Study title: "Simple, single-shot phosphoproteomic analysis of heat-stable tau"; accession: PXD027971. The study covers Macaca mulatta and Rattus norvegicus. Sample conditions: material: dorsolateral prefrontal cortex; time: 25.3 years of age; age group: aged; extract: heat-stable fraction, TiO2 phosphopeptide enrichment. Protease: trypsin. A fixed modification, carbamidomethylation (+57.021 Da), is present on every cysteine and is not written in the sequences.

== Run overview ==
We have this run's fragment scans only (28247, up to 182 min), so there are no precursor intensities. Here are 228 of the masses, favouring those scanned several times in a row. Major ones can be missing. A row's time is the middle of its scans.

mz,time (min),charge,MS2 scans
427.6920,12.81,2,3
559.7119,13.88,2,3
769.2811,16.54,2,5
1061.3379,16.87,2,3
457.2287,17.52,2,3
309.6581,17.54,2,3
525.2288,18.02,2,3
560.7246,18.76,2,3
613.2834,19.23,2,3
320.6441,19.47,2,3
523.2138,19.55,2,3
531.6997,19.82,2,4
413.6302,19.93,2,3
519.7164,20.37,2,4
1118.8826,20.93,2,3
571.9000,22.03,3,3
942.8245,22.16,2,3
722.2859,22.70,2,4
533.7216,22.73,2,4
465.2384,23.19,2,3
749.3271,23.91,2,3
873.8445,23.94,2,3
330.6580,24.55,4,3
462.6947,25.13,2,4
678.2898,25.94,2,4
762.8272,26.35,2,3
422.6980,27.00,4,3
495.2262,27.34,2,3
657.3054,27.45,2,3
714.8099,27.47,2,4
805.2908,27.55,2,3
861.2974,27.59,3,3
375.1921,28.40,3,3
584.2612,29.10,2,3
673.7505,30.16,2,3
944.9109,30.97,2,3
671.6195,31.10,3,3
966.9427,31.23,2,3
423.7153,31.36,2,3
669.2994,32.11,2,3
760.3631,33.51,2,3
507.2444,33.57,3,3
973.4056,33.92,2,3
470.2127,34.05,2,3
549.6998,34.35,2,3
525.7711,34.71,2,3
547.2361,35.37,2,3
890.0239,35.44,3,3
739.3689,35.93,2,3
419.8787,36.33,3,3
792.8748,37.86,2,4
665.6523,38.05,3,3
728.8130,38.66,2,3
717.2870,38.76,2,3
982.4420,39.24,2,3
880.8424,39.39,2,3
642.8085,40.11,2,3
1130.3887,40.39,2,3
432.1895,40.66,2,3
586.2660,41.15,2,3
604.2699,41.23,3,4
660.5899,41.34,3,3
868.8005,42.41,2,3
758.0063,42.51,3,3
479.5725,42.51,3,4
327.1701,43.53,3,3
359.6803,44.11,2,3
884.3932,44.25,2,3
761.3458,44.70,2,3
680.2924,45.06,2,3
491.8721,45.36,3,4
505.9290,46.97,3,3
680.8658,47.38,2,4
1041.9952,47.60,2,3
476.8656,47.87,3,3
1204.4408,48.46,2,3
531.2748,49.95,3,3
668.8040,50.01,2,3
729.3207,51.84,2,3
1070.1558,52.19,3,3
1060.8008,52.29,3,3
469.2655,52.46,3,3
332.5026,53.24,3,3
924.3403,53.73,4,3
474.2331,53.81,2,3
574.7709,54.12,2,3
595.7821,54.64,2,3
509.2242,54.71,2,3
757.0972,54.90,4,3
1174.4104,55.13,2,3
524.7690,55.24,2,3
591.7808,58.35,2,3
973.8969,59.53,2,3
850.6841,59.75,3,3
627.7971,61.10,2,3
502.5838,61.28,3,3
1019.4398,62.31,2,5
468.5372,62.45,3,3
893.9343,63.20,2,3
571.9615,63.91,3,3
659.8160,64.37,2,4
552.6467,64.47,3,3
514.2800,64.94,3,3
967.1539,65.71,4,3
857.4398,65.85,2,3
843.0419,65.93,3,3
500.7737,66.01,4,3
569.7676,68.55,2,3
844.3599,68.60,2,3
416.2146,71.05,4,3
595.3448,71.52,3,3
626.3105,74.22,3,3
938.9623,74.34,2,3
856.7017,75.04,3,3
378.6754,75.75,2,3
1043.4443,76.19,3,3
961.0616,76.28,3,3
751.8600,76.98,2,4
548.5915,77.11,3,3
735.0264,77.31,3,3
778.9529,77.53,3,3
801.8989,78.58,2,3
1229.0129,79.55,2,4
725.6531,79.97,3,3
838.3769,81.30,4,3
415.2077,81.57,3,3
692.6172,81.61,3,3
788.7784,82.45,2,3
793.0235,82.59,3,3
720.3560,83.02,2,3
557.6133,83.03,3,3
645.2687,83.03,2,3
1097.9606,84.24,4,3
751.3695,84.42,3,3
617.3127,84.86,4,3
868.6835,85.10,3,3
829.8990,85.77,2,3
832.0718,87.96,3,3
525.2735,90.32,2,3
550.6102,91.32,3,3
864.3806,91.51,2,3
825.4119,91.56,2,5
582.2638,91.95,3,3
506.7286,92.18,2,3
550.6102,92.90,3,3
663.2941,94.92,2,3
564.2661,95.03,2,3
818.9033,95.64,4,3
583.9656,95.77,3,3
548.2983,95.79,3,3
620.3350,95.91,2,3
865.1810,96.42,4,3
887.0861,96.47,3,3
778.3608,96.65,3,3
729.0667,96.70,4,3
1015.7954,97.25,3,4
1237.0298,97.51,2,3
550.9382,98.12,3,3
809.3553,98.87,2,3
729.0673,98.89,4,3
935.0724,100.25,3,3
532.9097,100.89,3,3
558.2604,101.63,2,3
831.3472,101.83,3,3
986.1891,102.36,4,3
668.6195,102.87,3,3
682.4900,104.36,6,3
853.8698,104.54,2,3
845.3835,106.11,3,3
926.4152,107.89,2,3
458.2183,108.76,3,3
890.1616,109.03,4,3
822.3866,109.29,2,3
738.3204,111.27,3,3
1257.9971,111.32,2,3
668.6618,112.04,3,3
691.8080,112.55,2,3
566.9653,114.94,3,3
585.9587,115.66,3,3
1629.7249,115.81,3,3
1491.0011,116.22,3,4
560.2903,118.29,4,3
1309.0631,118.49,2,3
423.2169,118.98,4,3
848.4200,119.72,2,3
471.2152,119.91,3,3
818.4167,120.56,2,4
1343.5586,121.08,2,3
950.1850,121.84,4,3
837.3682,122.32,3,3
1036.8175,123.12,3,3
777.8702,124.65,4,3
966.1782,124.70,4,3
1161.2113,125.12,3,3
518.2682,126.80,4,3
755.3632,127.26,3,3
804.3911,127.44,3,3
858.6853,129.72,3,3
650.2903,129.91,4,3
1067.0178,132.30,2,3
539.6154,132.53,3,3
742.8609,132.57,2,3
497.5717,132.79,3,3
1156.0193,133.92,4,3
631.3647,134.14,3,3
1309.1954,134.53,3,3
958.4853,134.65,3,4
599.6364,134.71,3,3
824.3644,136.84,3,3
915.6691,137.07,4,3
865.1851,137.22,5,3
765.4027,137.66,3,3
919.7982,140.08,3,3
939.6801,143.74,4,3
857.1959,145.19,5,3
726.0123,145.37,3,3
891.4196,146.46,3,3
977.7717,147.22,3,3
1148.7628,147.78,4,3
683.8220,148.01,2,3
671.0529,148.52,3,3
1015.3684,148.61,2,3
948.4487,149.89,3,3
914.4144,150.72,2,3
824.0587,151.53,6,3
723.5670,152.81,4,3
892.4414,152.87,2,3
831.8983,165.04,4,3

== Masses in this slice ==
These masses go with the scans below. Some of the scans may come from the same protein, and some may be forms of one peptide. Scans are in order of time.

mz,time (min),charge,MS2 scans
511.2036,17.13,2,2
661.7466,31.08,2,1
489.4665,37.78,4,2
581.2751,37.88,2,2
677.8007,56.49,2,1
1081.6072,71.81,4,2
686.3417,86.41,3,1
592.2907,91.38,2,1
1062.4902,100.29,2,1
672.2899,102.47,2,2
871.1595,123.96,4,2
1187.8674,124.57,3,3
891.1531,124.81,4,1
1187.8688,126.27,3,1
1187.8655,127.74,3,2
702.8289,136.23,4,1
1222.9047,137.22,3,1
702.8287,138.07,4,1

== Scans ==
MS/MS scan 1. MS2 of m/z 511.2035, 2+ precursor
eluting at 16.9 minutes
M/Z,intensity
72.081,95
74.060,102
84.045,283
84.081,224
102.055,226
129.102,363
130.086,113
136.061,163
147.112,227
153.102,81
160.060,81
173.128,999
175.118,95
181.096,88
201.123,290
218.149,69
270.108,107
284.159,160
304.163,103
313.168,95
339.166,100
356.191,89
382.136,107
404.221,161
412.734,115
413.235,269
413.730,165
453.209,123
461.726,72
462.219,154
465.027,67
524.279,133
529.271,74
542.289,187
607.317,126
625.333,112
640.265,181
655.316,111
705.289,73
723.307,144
Marked peaks:
a2 173.128
y1-H2O 129.102
b2 201.123
y1 147.112
immonium K-NH3 84.081
y6-H3PO4 542.289
y6 640.265
b3-H3PO4 284.159
y7-H3PO4 723.307
y1-NH3 130.086
b3 382.136
a1 74.060
immonium V 72.081
y2 218.149
Possible identities:
- TVT[Phospho]PAS[Phospho]SAK (0.55)
- TVT[Phospho]PASS[Phospho]AK (0.40)
From: Dihydropyrimidinase-related protein 2 (DPYSL2, A0A1D5Q0K5)

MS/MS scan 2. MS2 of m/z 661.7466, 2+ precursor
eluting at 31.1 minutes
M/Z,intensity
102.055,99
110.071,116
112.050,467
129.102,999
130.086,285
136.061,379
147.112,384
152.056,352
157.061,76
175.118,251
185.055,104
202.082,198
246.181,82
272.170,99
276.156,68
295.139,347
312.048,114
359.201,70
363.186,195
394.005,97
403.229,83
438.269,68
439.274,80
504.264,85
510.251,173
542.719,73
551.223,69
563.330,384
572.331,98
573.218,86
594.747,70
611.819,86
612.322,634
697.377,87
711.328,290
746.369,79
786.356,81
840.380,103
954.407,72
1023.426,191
Marked peaks:
y1-H2O 129.102
y1 147.112
y6 711.328
y1-NH3 130.086
b2 202.082
y3 363.186
y9-H3PO4 1023.426
y4 510.251
b2-NH3 185.055
y7 840.380
immonium E 102.055
y8 954.407
y2 276.156
Possible identities:
- SNS[Phospho]NESNFSEK (0.99)
From: B-cell lymphoma/leukemia 10 (BCL10, F6TY58)

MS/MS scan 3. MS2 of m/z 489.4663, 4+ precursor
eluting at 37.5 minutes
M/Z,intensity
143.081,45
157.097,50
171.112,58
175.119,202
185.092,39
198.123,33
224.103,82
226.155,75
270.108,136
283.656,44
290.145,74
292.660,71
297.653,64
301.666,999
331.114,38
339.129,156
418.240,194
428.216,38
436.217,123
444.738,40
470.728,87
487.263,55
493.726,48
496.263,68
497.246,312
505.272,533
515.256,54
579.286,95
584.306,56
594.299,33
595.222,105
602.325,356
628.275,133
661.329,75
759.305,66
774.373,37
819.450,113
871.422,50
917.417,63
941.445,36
Marked peaks: nothing assigned
Possible identities: unassigned

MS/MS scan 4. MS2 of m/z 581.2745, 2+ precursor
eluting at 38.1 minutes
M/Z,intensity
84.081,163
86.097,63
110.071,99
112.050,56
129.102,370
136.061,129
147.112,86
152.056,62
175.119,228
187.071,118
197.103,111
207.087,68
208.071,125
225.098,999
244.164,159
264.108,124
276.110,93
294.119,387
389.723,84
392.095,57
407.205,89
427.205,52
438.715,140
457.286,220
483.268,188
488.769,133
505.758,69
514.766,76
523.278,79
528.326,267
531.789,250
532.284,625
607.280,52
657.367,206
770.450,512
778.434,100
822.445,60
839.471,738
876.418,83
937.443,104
Marked peaks:
b2 225.098
y8-H3PO4 839.471
precursor-H3PO4++ 532.284
y7 770.450
b3-H3PO4 294.119
y5 528.326
y1 175.119
y4 457.286
y6 657.367
immonium K-NH3 84.081
y9-H3PO4++ 488.769
a2 197.103
y8 937.443
immonium H 110.071
b4-H3PO4 407.205
b2-H2O 207.087
immonium L/I 86.097
b3 392.095
b6-H3PO4 607.280
Possible identities:
- SHS[Phospho]LEAPGKR (0.99)
From: DLG associated protein 3 (DLGAP3, F7ATM3)

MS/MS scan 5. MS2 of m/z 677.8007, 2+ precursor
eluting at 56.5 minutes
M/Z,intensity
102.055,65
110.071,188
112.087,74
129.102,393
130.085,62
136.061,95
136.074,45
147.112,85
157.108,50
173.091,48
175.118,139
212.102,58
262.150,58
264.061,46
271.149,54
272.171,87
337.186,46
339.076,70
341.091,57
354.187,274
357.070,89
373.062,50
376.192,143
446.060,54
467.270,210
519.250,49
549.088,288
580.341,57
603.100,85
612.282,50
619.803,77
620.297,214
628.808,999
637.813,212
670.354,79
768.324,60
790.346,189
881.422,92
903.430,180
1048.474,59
Marked peaks:
precursor-H3PO4++ 628.808
b3-H3PO4 354.187
b4-H3PO4 467.270
y7 790.346
y8 903.430
y3 376.192
y1 175.118
b8-H3PO4 881.422
immonium R-NH3 112.087
y2 262.150
b2 271.149
y1-H2O 157.108
Possible identities:
- RNT[Phospho]LPAMDNSR (0.99)
From: GRB2-associated-binding protein 2 (Gab2, Q9EQH1, Rattus norvegicus)

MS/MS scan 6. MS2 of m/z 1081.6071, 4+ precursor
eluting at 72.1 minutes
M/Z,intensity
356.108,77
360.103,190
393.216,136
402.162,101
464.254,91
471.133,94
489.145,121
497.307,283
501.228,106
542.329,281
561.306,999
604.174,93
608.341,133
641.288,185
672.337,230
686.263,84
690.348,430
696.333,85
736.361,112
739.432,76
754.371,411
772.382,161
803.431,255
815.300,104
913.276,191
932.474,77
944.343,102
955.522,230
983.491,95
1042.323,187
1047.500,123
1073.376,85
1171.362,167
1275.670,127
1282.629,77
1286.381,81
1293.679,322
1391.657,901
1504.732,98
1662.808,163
Marked peaks:
y5 561.306
y6 690.348
y5-CH4SO 497.307
y7 803.431
y6-H2O 672.337
b7 913.276
internal-EDD 360.103
b8 1042.323
b9 1171.362
y3 393.216
y9 1047.500
internal-EEDD 489.145
b7-H3PO4 815.300
b8-H3PO4 944.343
y4 464.254
b6-H3PO4 686.263
b10 1286.381
y8 932.474
y7-CH4SO 739.432
Possible identities:
- KEDS[Phospho]DEEEEDDS[Phospho]EEDDEDDEDEDEDEDEIEPAVM[Oxidation]K (0.90)
From: Nucleolin (NCL, H9H3Z4)

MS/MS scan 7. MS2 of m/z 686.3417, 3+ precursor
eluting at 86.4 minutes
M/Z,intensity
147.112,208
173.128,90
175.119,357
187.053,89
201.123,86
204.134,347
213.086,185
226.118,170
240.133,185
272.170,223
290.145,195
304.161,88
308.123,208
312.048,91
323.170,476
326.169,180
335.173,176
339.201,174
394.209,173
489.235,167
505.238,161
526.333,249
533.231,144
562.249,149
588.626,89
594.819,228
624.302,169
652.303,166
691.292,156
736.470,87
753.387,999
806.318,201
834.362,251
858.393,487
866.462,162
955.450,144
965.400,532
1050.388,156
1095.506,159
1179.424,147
Marked peaks:
y7 858.393
y1 175.119
b5 526.333
y2 290.145
internal-PLD 326.169
b3-NH3 339.201
y10-H3PO4 1095.506
y4 533.231
y8 955.450
b7 736.470
Possible identities:
- KVQVAPLQAS[Phospho]PPLDQDDR (0.90)
From: Tight junction protein 2 (TJP2, A0A1D5QPT5)

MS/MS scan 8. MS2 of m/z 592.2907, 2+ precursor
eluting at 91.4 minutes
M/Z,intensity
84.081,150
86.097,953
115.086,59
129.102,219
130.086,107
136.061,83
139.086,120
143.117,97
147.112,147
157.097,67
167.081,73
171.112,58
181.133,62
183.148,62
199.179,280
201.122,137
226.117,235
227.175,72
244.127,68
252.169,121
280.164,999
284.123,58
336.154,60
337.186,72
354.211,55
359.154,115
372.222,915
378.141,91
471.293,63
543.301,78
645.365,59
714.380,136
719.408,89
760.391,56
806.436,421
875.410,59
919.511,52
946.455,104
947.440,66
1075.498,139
Marked peaks:
b3-H3PO4 280.164
immonium L/I 86.097
y3 372.222
y7 806.436
internal-PQ 226.117
y1-H2O 129.102
immonium K-NH3 84.081
y1 147.112
internal-LS 201.122
b7-H3PO4 714.380
y1-NH3 130.086
b3 378.141
y6 719.408
precursor-H3PO4++ 543.301
b2-H3PO4 167.081
y4 471.293
internal-STF 336.154
y3-H2O 354.211
y8 919.511
Possible identities:
- S[Phospho]PLSTFVPQK (0.99)
From: Protocadherin 9 (PCDH9, F6WDU9)

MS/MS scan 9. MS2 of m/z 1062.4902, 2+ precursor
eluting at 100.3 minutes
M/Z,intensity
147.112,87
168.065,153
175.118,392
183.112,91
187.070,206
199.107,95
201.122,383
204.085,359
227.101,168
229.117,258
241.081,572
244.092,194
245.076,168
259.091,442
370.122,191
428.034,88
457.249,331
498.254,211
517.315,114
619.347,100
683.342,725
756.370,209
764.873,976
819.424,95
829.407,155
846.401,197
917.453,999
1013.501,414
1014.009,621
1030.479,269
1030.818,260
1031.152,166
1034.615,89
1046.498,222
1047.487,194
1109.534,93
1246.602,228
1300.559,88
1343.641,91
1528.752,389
Marked peaks:
y8 917.453
y14++ 764.873
y6 683.342
precursor-H3PO4++ isotope 1014.009
precursor-H3PO4++ 1013.501
y1 175.118
y14 1528.752
b2 201.122
y4 457.249
internal-LD 229.117
y11 1246.602
y9 1046.498
b5-H3PO4 498.254
internal-EG 187.070
internal-EP 227.101
internal-EP-CO 199.107
b11-H3PO4 1109.534
b2-H2O 183.112
b13-H3PO4 1343.641
Possible identities:
- SLS[Phospho]LDPGQSLEPHPEGPQR (0.55)
- S[Phospho]LSLDPGQSLEPHPEGPQR (0.35)
From: FYVE, RhoGEF and PH domain-containing protein 1 (FGD1, I2CTY0)

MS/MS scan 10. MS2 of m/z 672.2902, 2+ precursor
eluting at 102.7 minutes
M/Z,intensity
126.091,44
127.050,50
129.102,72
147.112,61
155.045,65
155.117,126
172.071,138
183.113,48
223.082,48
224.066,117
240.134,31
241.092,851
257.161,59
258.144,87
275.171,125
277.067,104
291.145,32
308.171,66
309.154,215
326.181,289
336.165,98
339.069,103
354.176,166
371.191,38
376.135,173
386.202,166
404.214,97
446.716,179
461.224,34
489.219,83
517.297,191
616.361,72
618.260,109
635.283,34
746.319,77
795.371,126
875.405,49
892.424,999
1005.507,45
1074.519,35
Marked peaks: nothing assigned
Possible identities: none found

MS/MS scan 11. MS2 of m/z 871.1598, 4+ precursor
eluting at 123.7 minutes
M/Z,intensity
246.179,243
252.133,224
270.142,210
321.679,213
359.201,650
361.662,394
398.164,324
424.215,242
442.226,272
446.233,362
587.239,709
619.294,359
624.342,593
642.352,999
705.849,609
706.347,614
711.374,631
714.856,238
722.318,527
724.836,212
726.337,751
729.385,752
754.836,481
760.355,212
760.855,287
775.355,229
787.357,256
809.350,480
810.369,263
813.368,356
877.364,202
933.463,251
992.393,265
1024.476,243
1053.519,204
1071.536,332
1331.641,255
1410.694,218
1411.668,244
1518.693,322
Marked peaks:
y6 642.352
internal-PPYGGD 587.239
y3 359.201
y7-H3PO4 711.374
y14-H3PO4++ isotope 706.347
y14-H3PO4++ 705.849
y6-H2O 624.342
y14++ 754.836
y7 809.350
y4 446.233
internal-PGQD 398.164
b15 1518.693
b5 442.226
y19-H3PO4++ 933.463
b5-H2O 424.215
b8-H2O 775.355
internal-PTA-H2O 252.133
y14-H3PO4 1410.694
y6++ 321.679
internal-PTA 270.142
y11-H3PO4 1053.519
Possible identities:
- SSPGLYTSPGQDSLQPTAVSPPYGGDIS[Phospho]PVSPSR (0.50)
- SSPGLYTSPGQDSLQPTAVSPPYGGDISPVS[Phospho]PSR (0.35)
- another sequence or form (0.15)
From: Synaptopodin (EGK_17028, G7MVM7)

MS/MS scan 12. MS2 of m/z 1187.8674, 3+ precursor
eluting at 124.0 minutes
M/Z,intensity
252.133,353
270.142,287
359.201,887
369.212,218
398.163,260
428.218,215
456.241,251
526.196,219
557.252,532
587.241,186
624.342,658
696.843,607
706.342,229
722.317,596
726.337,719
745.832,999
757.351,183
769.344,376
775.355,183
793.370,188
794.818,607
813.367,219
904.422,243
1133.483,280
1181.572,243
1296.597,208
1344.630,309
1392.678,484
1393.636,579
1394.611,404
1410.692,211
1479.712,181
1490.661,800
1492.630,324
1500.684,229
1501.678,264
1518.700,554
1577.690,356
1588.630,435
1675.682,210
Marked peaks:
y14-H3PO4++ 745.832
y3 359.201
y14-H3PO4 1490.661
y6-H3PO4 624.342
y14++ 794.818
y6 722.317
b15 1518.700
y14 1588.630
y15-H3PO4 1577.690
internal-PTA-H2O 252.133
internal-PTA 270.142
y11-H3PO4 1133.483
b15-NH3 1501.678
internal-PGQD 398.163
internal-PTAVS 456.241
y8-H3PO4 904.422
b15-H2O 1500.684
b7 706.342
y4 526.196
internal-PTAV 369.212
y4-H3PO4 428.218
y15 1675.682
b8 793.370
internal-PPYGGD 587.241
b8-H2O 775.355
Possible identities:
- SSPGLYTSPGQDSLQPTAVSPPYGGDIS[Phospho]PVS[Phospho]PSR (0.90)
From: Synaptopodin (EGK_17028, G7MVM7)

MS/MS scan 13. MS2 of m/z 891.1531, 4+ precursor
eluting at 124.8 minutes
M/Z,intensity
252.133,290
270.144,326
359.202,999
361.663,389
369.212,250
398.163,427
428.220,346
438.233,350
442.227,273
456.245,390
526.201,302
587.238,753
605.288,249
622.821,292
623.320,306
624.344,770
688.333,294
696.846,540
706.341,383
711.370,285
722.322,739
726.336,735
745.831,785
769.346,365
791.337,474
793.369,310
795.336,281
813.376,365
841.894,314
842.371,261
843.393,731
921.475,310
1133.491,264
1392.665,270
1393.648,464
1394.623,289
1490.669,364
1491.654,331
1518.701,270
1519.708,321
Same neutral mass as scan 12, at another charge. Recurring here: that scan's b7, b8, b15, y3, y4 and y6.
Marked peaks:
y3 359.202
y14-H3PO4++ 745.831
y6-H3PO4 624.344
y6 722.322
y7-H3PO4 791.337
internal-PGQD 398.163
internal-PTAVS 456.245
y6++ 361.663
b7 706.341
y14-H3PO4 1490.669
y4-H3PO4 428.220
internal-PTA 270.144
b15 isotope 1519.708
b8 793.369
y4 526.201
b7-H2O 688.333
internal-PTA-H2O 252.133
b5 442.227
b15 1518.701
y11-H3PO4 1133.491
internal-PTAV 369.212
b6 605.288
Possible identities:
- SSPGLYTSPGQDSLQPTAVSPPYGGDIS[Phospho]PVS[Phospho]PSR (0.85)
- another sequence or form (0.15)
From: Synaptopodin (EGK_17028, G7MVM7)

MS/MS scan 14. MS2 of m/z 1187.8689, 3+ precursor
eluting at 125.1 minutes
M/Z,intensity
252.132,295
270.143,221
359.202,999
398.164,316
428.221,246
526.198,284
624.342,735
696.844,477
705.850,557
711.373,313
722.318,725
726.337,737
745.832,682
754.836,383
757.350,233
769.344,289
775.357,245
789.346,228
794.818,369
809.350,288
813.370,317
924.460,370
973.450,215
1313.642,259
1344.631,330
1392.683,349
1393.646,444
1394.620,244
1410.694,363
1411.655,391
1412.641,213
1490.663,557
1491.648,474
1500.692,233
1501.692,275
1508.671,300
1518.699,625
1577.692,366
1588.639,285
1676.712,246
The same neutral mass as scan 13, at another charge and at about the same time. A modification may sit on another residue here, which would move the fragments between the two sites. Recurring here: that scan's b15, y3, y4 and y6.
Marked peaks:
y3 359.202
y6-H3PO4 624.342
y6 722.318
y14-H2O++ 745.832
b15 1518.699
y14-H2O 1490.663
y14-H3PO4++ 705.850
y14-NH3 1491.648
y14++ 754.836
y15-H3PO4 1577.692
y14-H3PO4 1410.694
internal-PGQD 398.164
y7-H3PO4 711.373
y14 1508.671
internal-PTA-H2O 252.132
y7 809.350
y4 526.198
b15-H2O isotope 1501.692
y13-H3PO4 1313.642
y4-H3PO4 428.221
b8-H2O 775.357
b15-H2O 1500.692
y15-H3PO4++ 789.346
internal-PTA 270.143
y19-H3PO4++ 973.450
Possible identities:
- SSPGLYTSPGQDSLQPTAVS[Phospho]PPYGGDISPVS[Phospho]PSR (0.55)
- SSPGLYTSPGQDSLQPTAVSPPY[Phospho]GGDISPVS[Phospho]PSR (0.05)
- another sequence or form (0.40)
From: Synaptopodin (EGK_17028, G7MVM7), if the peptide is right

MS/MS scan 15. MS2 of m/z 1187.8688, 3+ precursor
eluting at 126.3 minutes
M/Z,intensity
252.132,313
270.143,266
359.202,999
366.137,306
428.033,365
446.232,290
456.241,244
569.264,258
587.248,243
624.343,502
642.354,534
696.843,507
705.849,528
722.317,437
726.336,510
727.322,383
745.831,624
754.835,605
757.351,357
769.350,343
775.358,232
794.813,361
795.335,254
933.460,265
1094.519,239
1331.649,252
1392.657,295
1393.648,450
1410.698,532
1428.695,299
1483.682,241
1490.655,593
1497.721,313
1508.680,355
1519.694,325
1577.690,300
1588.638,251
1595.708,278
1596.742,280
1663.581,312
Marked peaks:
y3 359.202
y14-H2O++ 745.831
y14++ 754.835
y14-H2O 1490.655
y6 642.354
y14-H3PO4 1410.698
y14-H3PO4++ 705.849
y6-H2O 624.343
y14 1508.680
internal-PTA-H2O 252.132
y15-H3PO4 1497.721
y15-H2O 1577.690
y4 446.232
y31-H3PO4++ 1596.742
y15 1595.708
internal-PTA 270.143
y19-H3PO4++ 933.460
internal-PTAVS 456.241
internal-PPYGGD 587.248
y21-NH3++ 1094.519
b8-H3PO4 775.358
Possible identities:
- SSPGLYTS[Phospho]PGQDSLQPTAVSPPYGGDIS[Phospho]PVSPSR (0.20)
- SS[Phospho]PGLYTSPGQDSLQPTAVSPPYGGDIS[Phospho]PVSPSR (0.10)
- S[Phospho]SPGLYTSPGQDSLQPTAVSPPYGGDIS[Phospho]PVSPSR (0.10)
- SSPGLYT[Phospho]SPGQDSLQPTAVSPPYGGDIS[Phospho]PVSPSR (0.05)
- another sequence or form (0.55)
From: Synaptopodin (EGK_17028, G7MVM7), if the peptide is right

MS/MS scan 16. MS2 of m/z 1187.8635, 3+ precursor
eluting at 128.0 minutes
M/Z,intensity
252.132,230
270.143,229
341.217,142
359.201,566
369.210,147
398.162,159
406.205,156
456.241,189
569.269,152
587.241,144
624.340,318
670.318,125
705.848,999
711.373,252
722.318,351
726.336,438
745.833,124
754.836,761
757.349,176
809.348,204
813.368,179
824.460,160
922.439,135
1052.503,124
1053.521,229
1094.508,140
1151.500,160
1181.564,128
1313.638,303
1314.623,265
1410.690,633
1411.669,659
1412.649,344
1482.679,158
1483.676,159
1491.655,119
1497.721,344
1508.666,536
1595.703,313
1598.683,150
Marked peaks:
y14-H3PO4++ 705.848
y14++ 754.836
y14-H3PO4 1410.690
y3 359.201
y14 1508.666
y6 722.318
y15-H3PO4 1497.721
y6-H3PO4 624.340
y15 1595.703
y13-H3PO4 1313.638
y7-H3PO4 711.373
internal-PTA-H2O 252.132
y11-H3PO4 1053.521
internal-PTA 270.143
y7 809.348
internal-PTAVS 456.241
y11 1151.500
y8-H3PO4 824.460
internal-PGQD 398.162
internal-PTAV 369.210
internal-PPYGGD 587.241
y21-NH3++ 1094.508
y8 922.439
y14-H2O++ 745.833
Possible identities:
- SS[Phospho]PGLYTSPGQDSLQPTAVSPPYGGDISPVS[Phospho]PSR (0.30)
- SSPGLYTS[Phospho]PGQDSLQPTAVSPPYGGDISPVS[Phospho]PSR (0.25)
- S[Phospho]SPGLYTSPGQDSLQPTAVSPPYGGDISPVS[Phospho]PSR (0.20)
- SSPGLYT[Phospho]SPGQDSLQPTAVSPPYGGDISPVS[Phospho]PSR (0.10)
- another sequence or form (0.15)
From: Synaptopodin (EGK_17028, G7MVM7)

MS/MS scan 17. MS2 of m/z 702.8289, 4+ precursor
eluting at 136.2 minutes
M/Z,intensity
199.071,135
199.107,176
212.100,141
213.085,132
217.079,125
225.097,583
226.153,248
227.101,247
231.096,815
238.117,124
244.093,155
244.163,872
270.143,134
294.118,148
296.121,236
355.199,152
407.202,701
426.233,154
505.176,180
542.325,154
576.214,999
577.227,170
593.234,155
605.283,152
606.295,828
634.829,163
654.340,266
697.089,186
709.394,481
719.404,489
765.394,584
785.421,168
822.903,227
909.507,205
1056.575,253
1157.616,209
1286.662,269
Marked peaks:
b5 576.214
y2 244.163
b6-H3PO4 606.295
internal-ET 231.096
b4-H3PO4 407.202
y14++ 765.394
b2 225.097
y6 709.394
y11 1286.662
y9 1056.575
y2-H2O 226.153
y15++ 822.903
y10 1157.616
y8 909.507
b4 505.176
y11-H2O++ 634.829
internal-AEKP 426.233
y6++ 355.199
b3-H3PO4 294.118
internal-SE-H2O 199.071
internal-ET-H2O 213.085
internal-SE 217.079
Possible identities:
- SHS[Phospho]LAQPSEFDSGVETFSIHAEKPK (0.95)
From: Zona occludens protein 1 (TJP1, F7F5R3)

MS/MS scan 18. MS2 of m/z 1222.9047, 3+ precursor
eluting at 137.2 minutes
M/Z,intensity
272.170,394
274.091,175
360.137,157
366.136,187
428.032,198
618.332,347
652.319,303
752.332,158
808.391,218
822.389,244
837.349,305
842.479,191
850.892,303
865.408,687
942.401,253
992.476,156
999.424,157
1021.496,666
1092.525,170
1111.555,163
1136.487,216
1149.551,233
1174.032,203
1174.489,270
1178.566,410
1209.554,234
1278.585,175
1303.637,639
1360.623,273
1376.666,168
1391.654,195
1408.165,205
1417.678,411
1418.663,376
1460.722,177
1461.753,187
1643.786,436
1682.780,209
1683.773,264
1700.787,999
Marked peaks:
y20 1700.787
y9 865.408
y11 1021.496
y15 1303.637
y19 1643.786
y17 1417.678
y2 272.170
y32-NH3++ 1418.663
b7-H3PO4 618.332
y20++ 850.892
y15++ 652.319
y20-NH3 1683.773
b9 942.401
y19++ 822.389
b12 1209.554
y13 1149.551
y8 808.391
b17 1682.780
b14-H2O 1391.654
b13-H2O 1278.585
y12 1092.525
b10 999.424
y23++ 992.476
Possible identities:
- AGLGHIS[Phospho]PEGPLSLSEGPSVGPEGGPGGAGVGGGSSTFPR picked at isotope +1 (0.90)
From: DLG associated protein 3 (DLGAP3, F7ATM3)

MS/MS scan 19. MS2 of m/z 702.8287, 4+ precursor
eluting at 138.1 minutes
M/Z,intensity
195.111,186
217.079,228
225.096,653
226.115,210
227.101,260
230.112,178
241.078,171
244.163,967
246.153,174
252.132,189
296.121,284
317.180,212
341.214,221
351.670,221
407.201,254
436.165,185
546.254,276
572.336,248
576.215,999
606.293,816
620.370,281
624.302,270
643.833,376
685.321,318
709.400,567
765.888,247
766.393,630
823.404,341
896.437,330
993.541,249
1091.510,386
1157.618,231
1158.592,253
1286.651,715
The same precursor as scan 17, but 2 min later. The peaks in common include that scan's b2, b5, y2, y6, y10 and y11.
Marked peaks:
b5 576.215
y2 244.163
b6-H3PO4 606.293
y11 1286.651
b2 225.096
y6 709.400
y11++ 643.833
y16++ 896.437
b4-H3PO4 407.201
y5 572.336
y10 1157.618
internal-SE 217.079
internal-QP 226.115
b8-NH3++ 436.165
Possible identities:
- SHS[Phospho]LAQPSEFDSGVETFSIHAEKPK (0.70)
- SHSLAQPS[Phospho]EFDSGVETFSIHAEKPK (0.10)
- another sequence or form (0.20)
From: Zona occludens protein 1 (TJP1, F7F5R3)

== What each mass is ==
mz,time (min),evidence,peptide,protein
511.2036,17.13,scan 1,TVT[Phospho]PAS[Phospho]SAK (site uncertain),DPYSL2
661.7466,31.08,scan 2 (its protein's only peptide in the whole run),SNS[Phospho]NESNFSEK,BCL10 (rests on one peptide)
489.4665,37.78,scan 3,no label,-
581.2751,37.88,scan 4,SHS[Phospho]LEAPGKR,DLGAP3
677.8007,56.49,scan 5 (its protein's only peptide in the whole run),RNT[Phospho]LPAMDNSR,Gab2 (rests on one peptide)
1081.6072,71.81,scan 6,KEDS[Phospho]DEEEEDDS[Phospho]EEDDEDDEDEDEDEDEIEPAVM[Oxidation]K,NCL
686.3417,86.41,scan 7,KVQVAPLQAS[Phospho]PPLDQDDR,TJP2
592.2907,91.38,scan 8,S[Phospho]PLSTFVPQK,PCDH9
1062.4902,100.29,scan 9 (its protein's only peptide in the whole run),SLS[Phospho]LDPGQSLEPHPEGPQR (site uncertain),FGD1 (rests on one peptide)
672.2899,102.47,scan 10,no label,-
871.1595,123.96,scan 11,SSPGLYTSPGQDSLQPTAVSPPYGGDIS[Phospho]PVSPSR (site uncertain),Synaptopodin (G7MVM7)
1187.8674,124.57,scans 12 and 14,SSPGLYTSPGQDSLQPTAVSPPYGGDIS[Phospho]PVS[Phospho]PSR,Synaptopodin (G7MVM7)
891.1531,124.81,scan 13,SSPGLYTSPGQDSLQPTAVSPPYGGDIS[Phospho]PVS[Phospho]PSR,Synaptopodin (G7MVM7)
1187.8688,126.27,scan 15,SSPGLYTS[Phospho]PGQDSLQPTAVSPPYGGDIS[Phospho]PVSPSR (only a guess),"Synaptopodin (G7MVM7), if the peptide is right"
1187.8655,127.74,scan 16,SS[Phospho]PGLYTSPGQDSLQPTAVSPPYGGDISPVS[Phospho]PSR (site uncertain),Synaptopodin (G7MVM7)
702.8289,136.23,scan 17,SHS[Phospho]LAQPSEFDSGVETFSIHAEKPK,TJP1
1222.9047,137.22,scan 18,AGLGHIS[Phospho]PEGPLSLSEGPSVGPEGGPGGAGVGGGSSTFPR picked at isotope +1,DLGAP3
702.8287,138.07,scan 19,SHS[Phospho]LAQPSEFDSGVETFSIHAEKPK (site uncertain),TJP1

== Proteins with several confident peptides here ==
- Scans 4 and 18: 2 peptides of DLG associated protein 3 (DLGAP3, F7ATM3). These scans cover residues 52-91 and 184-193 of its 979 residues.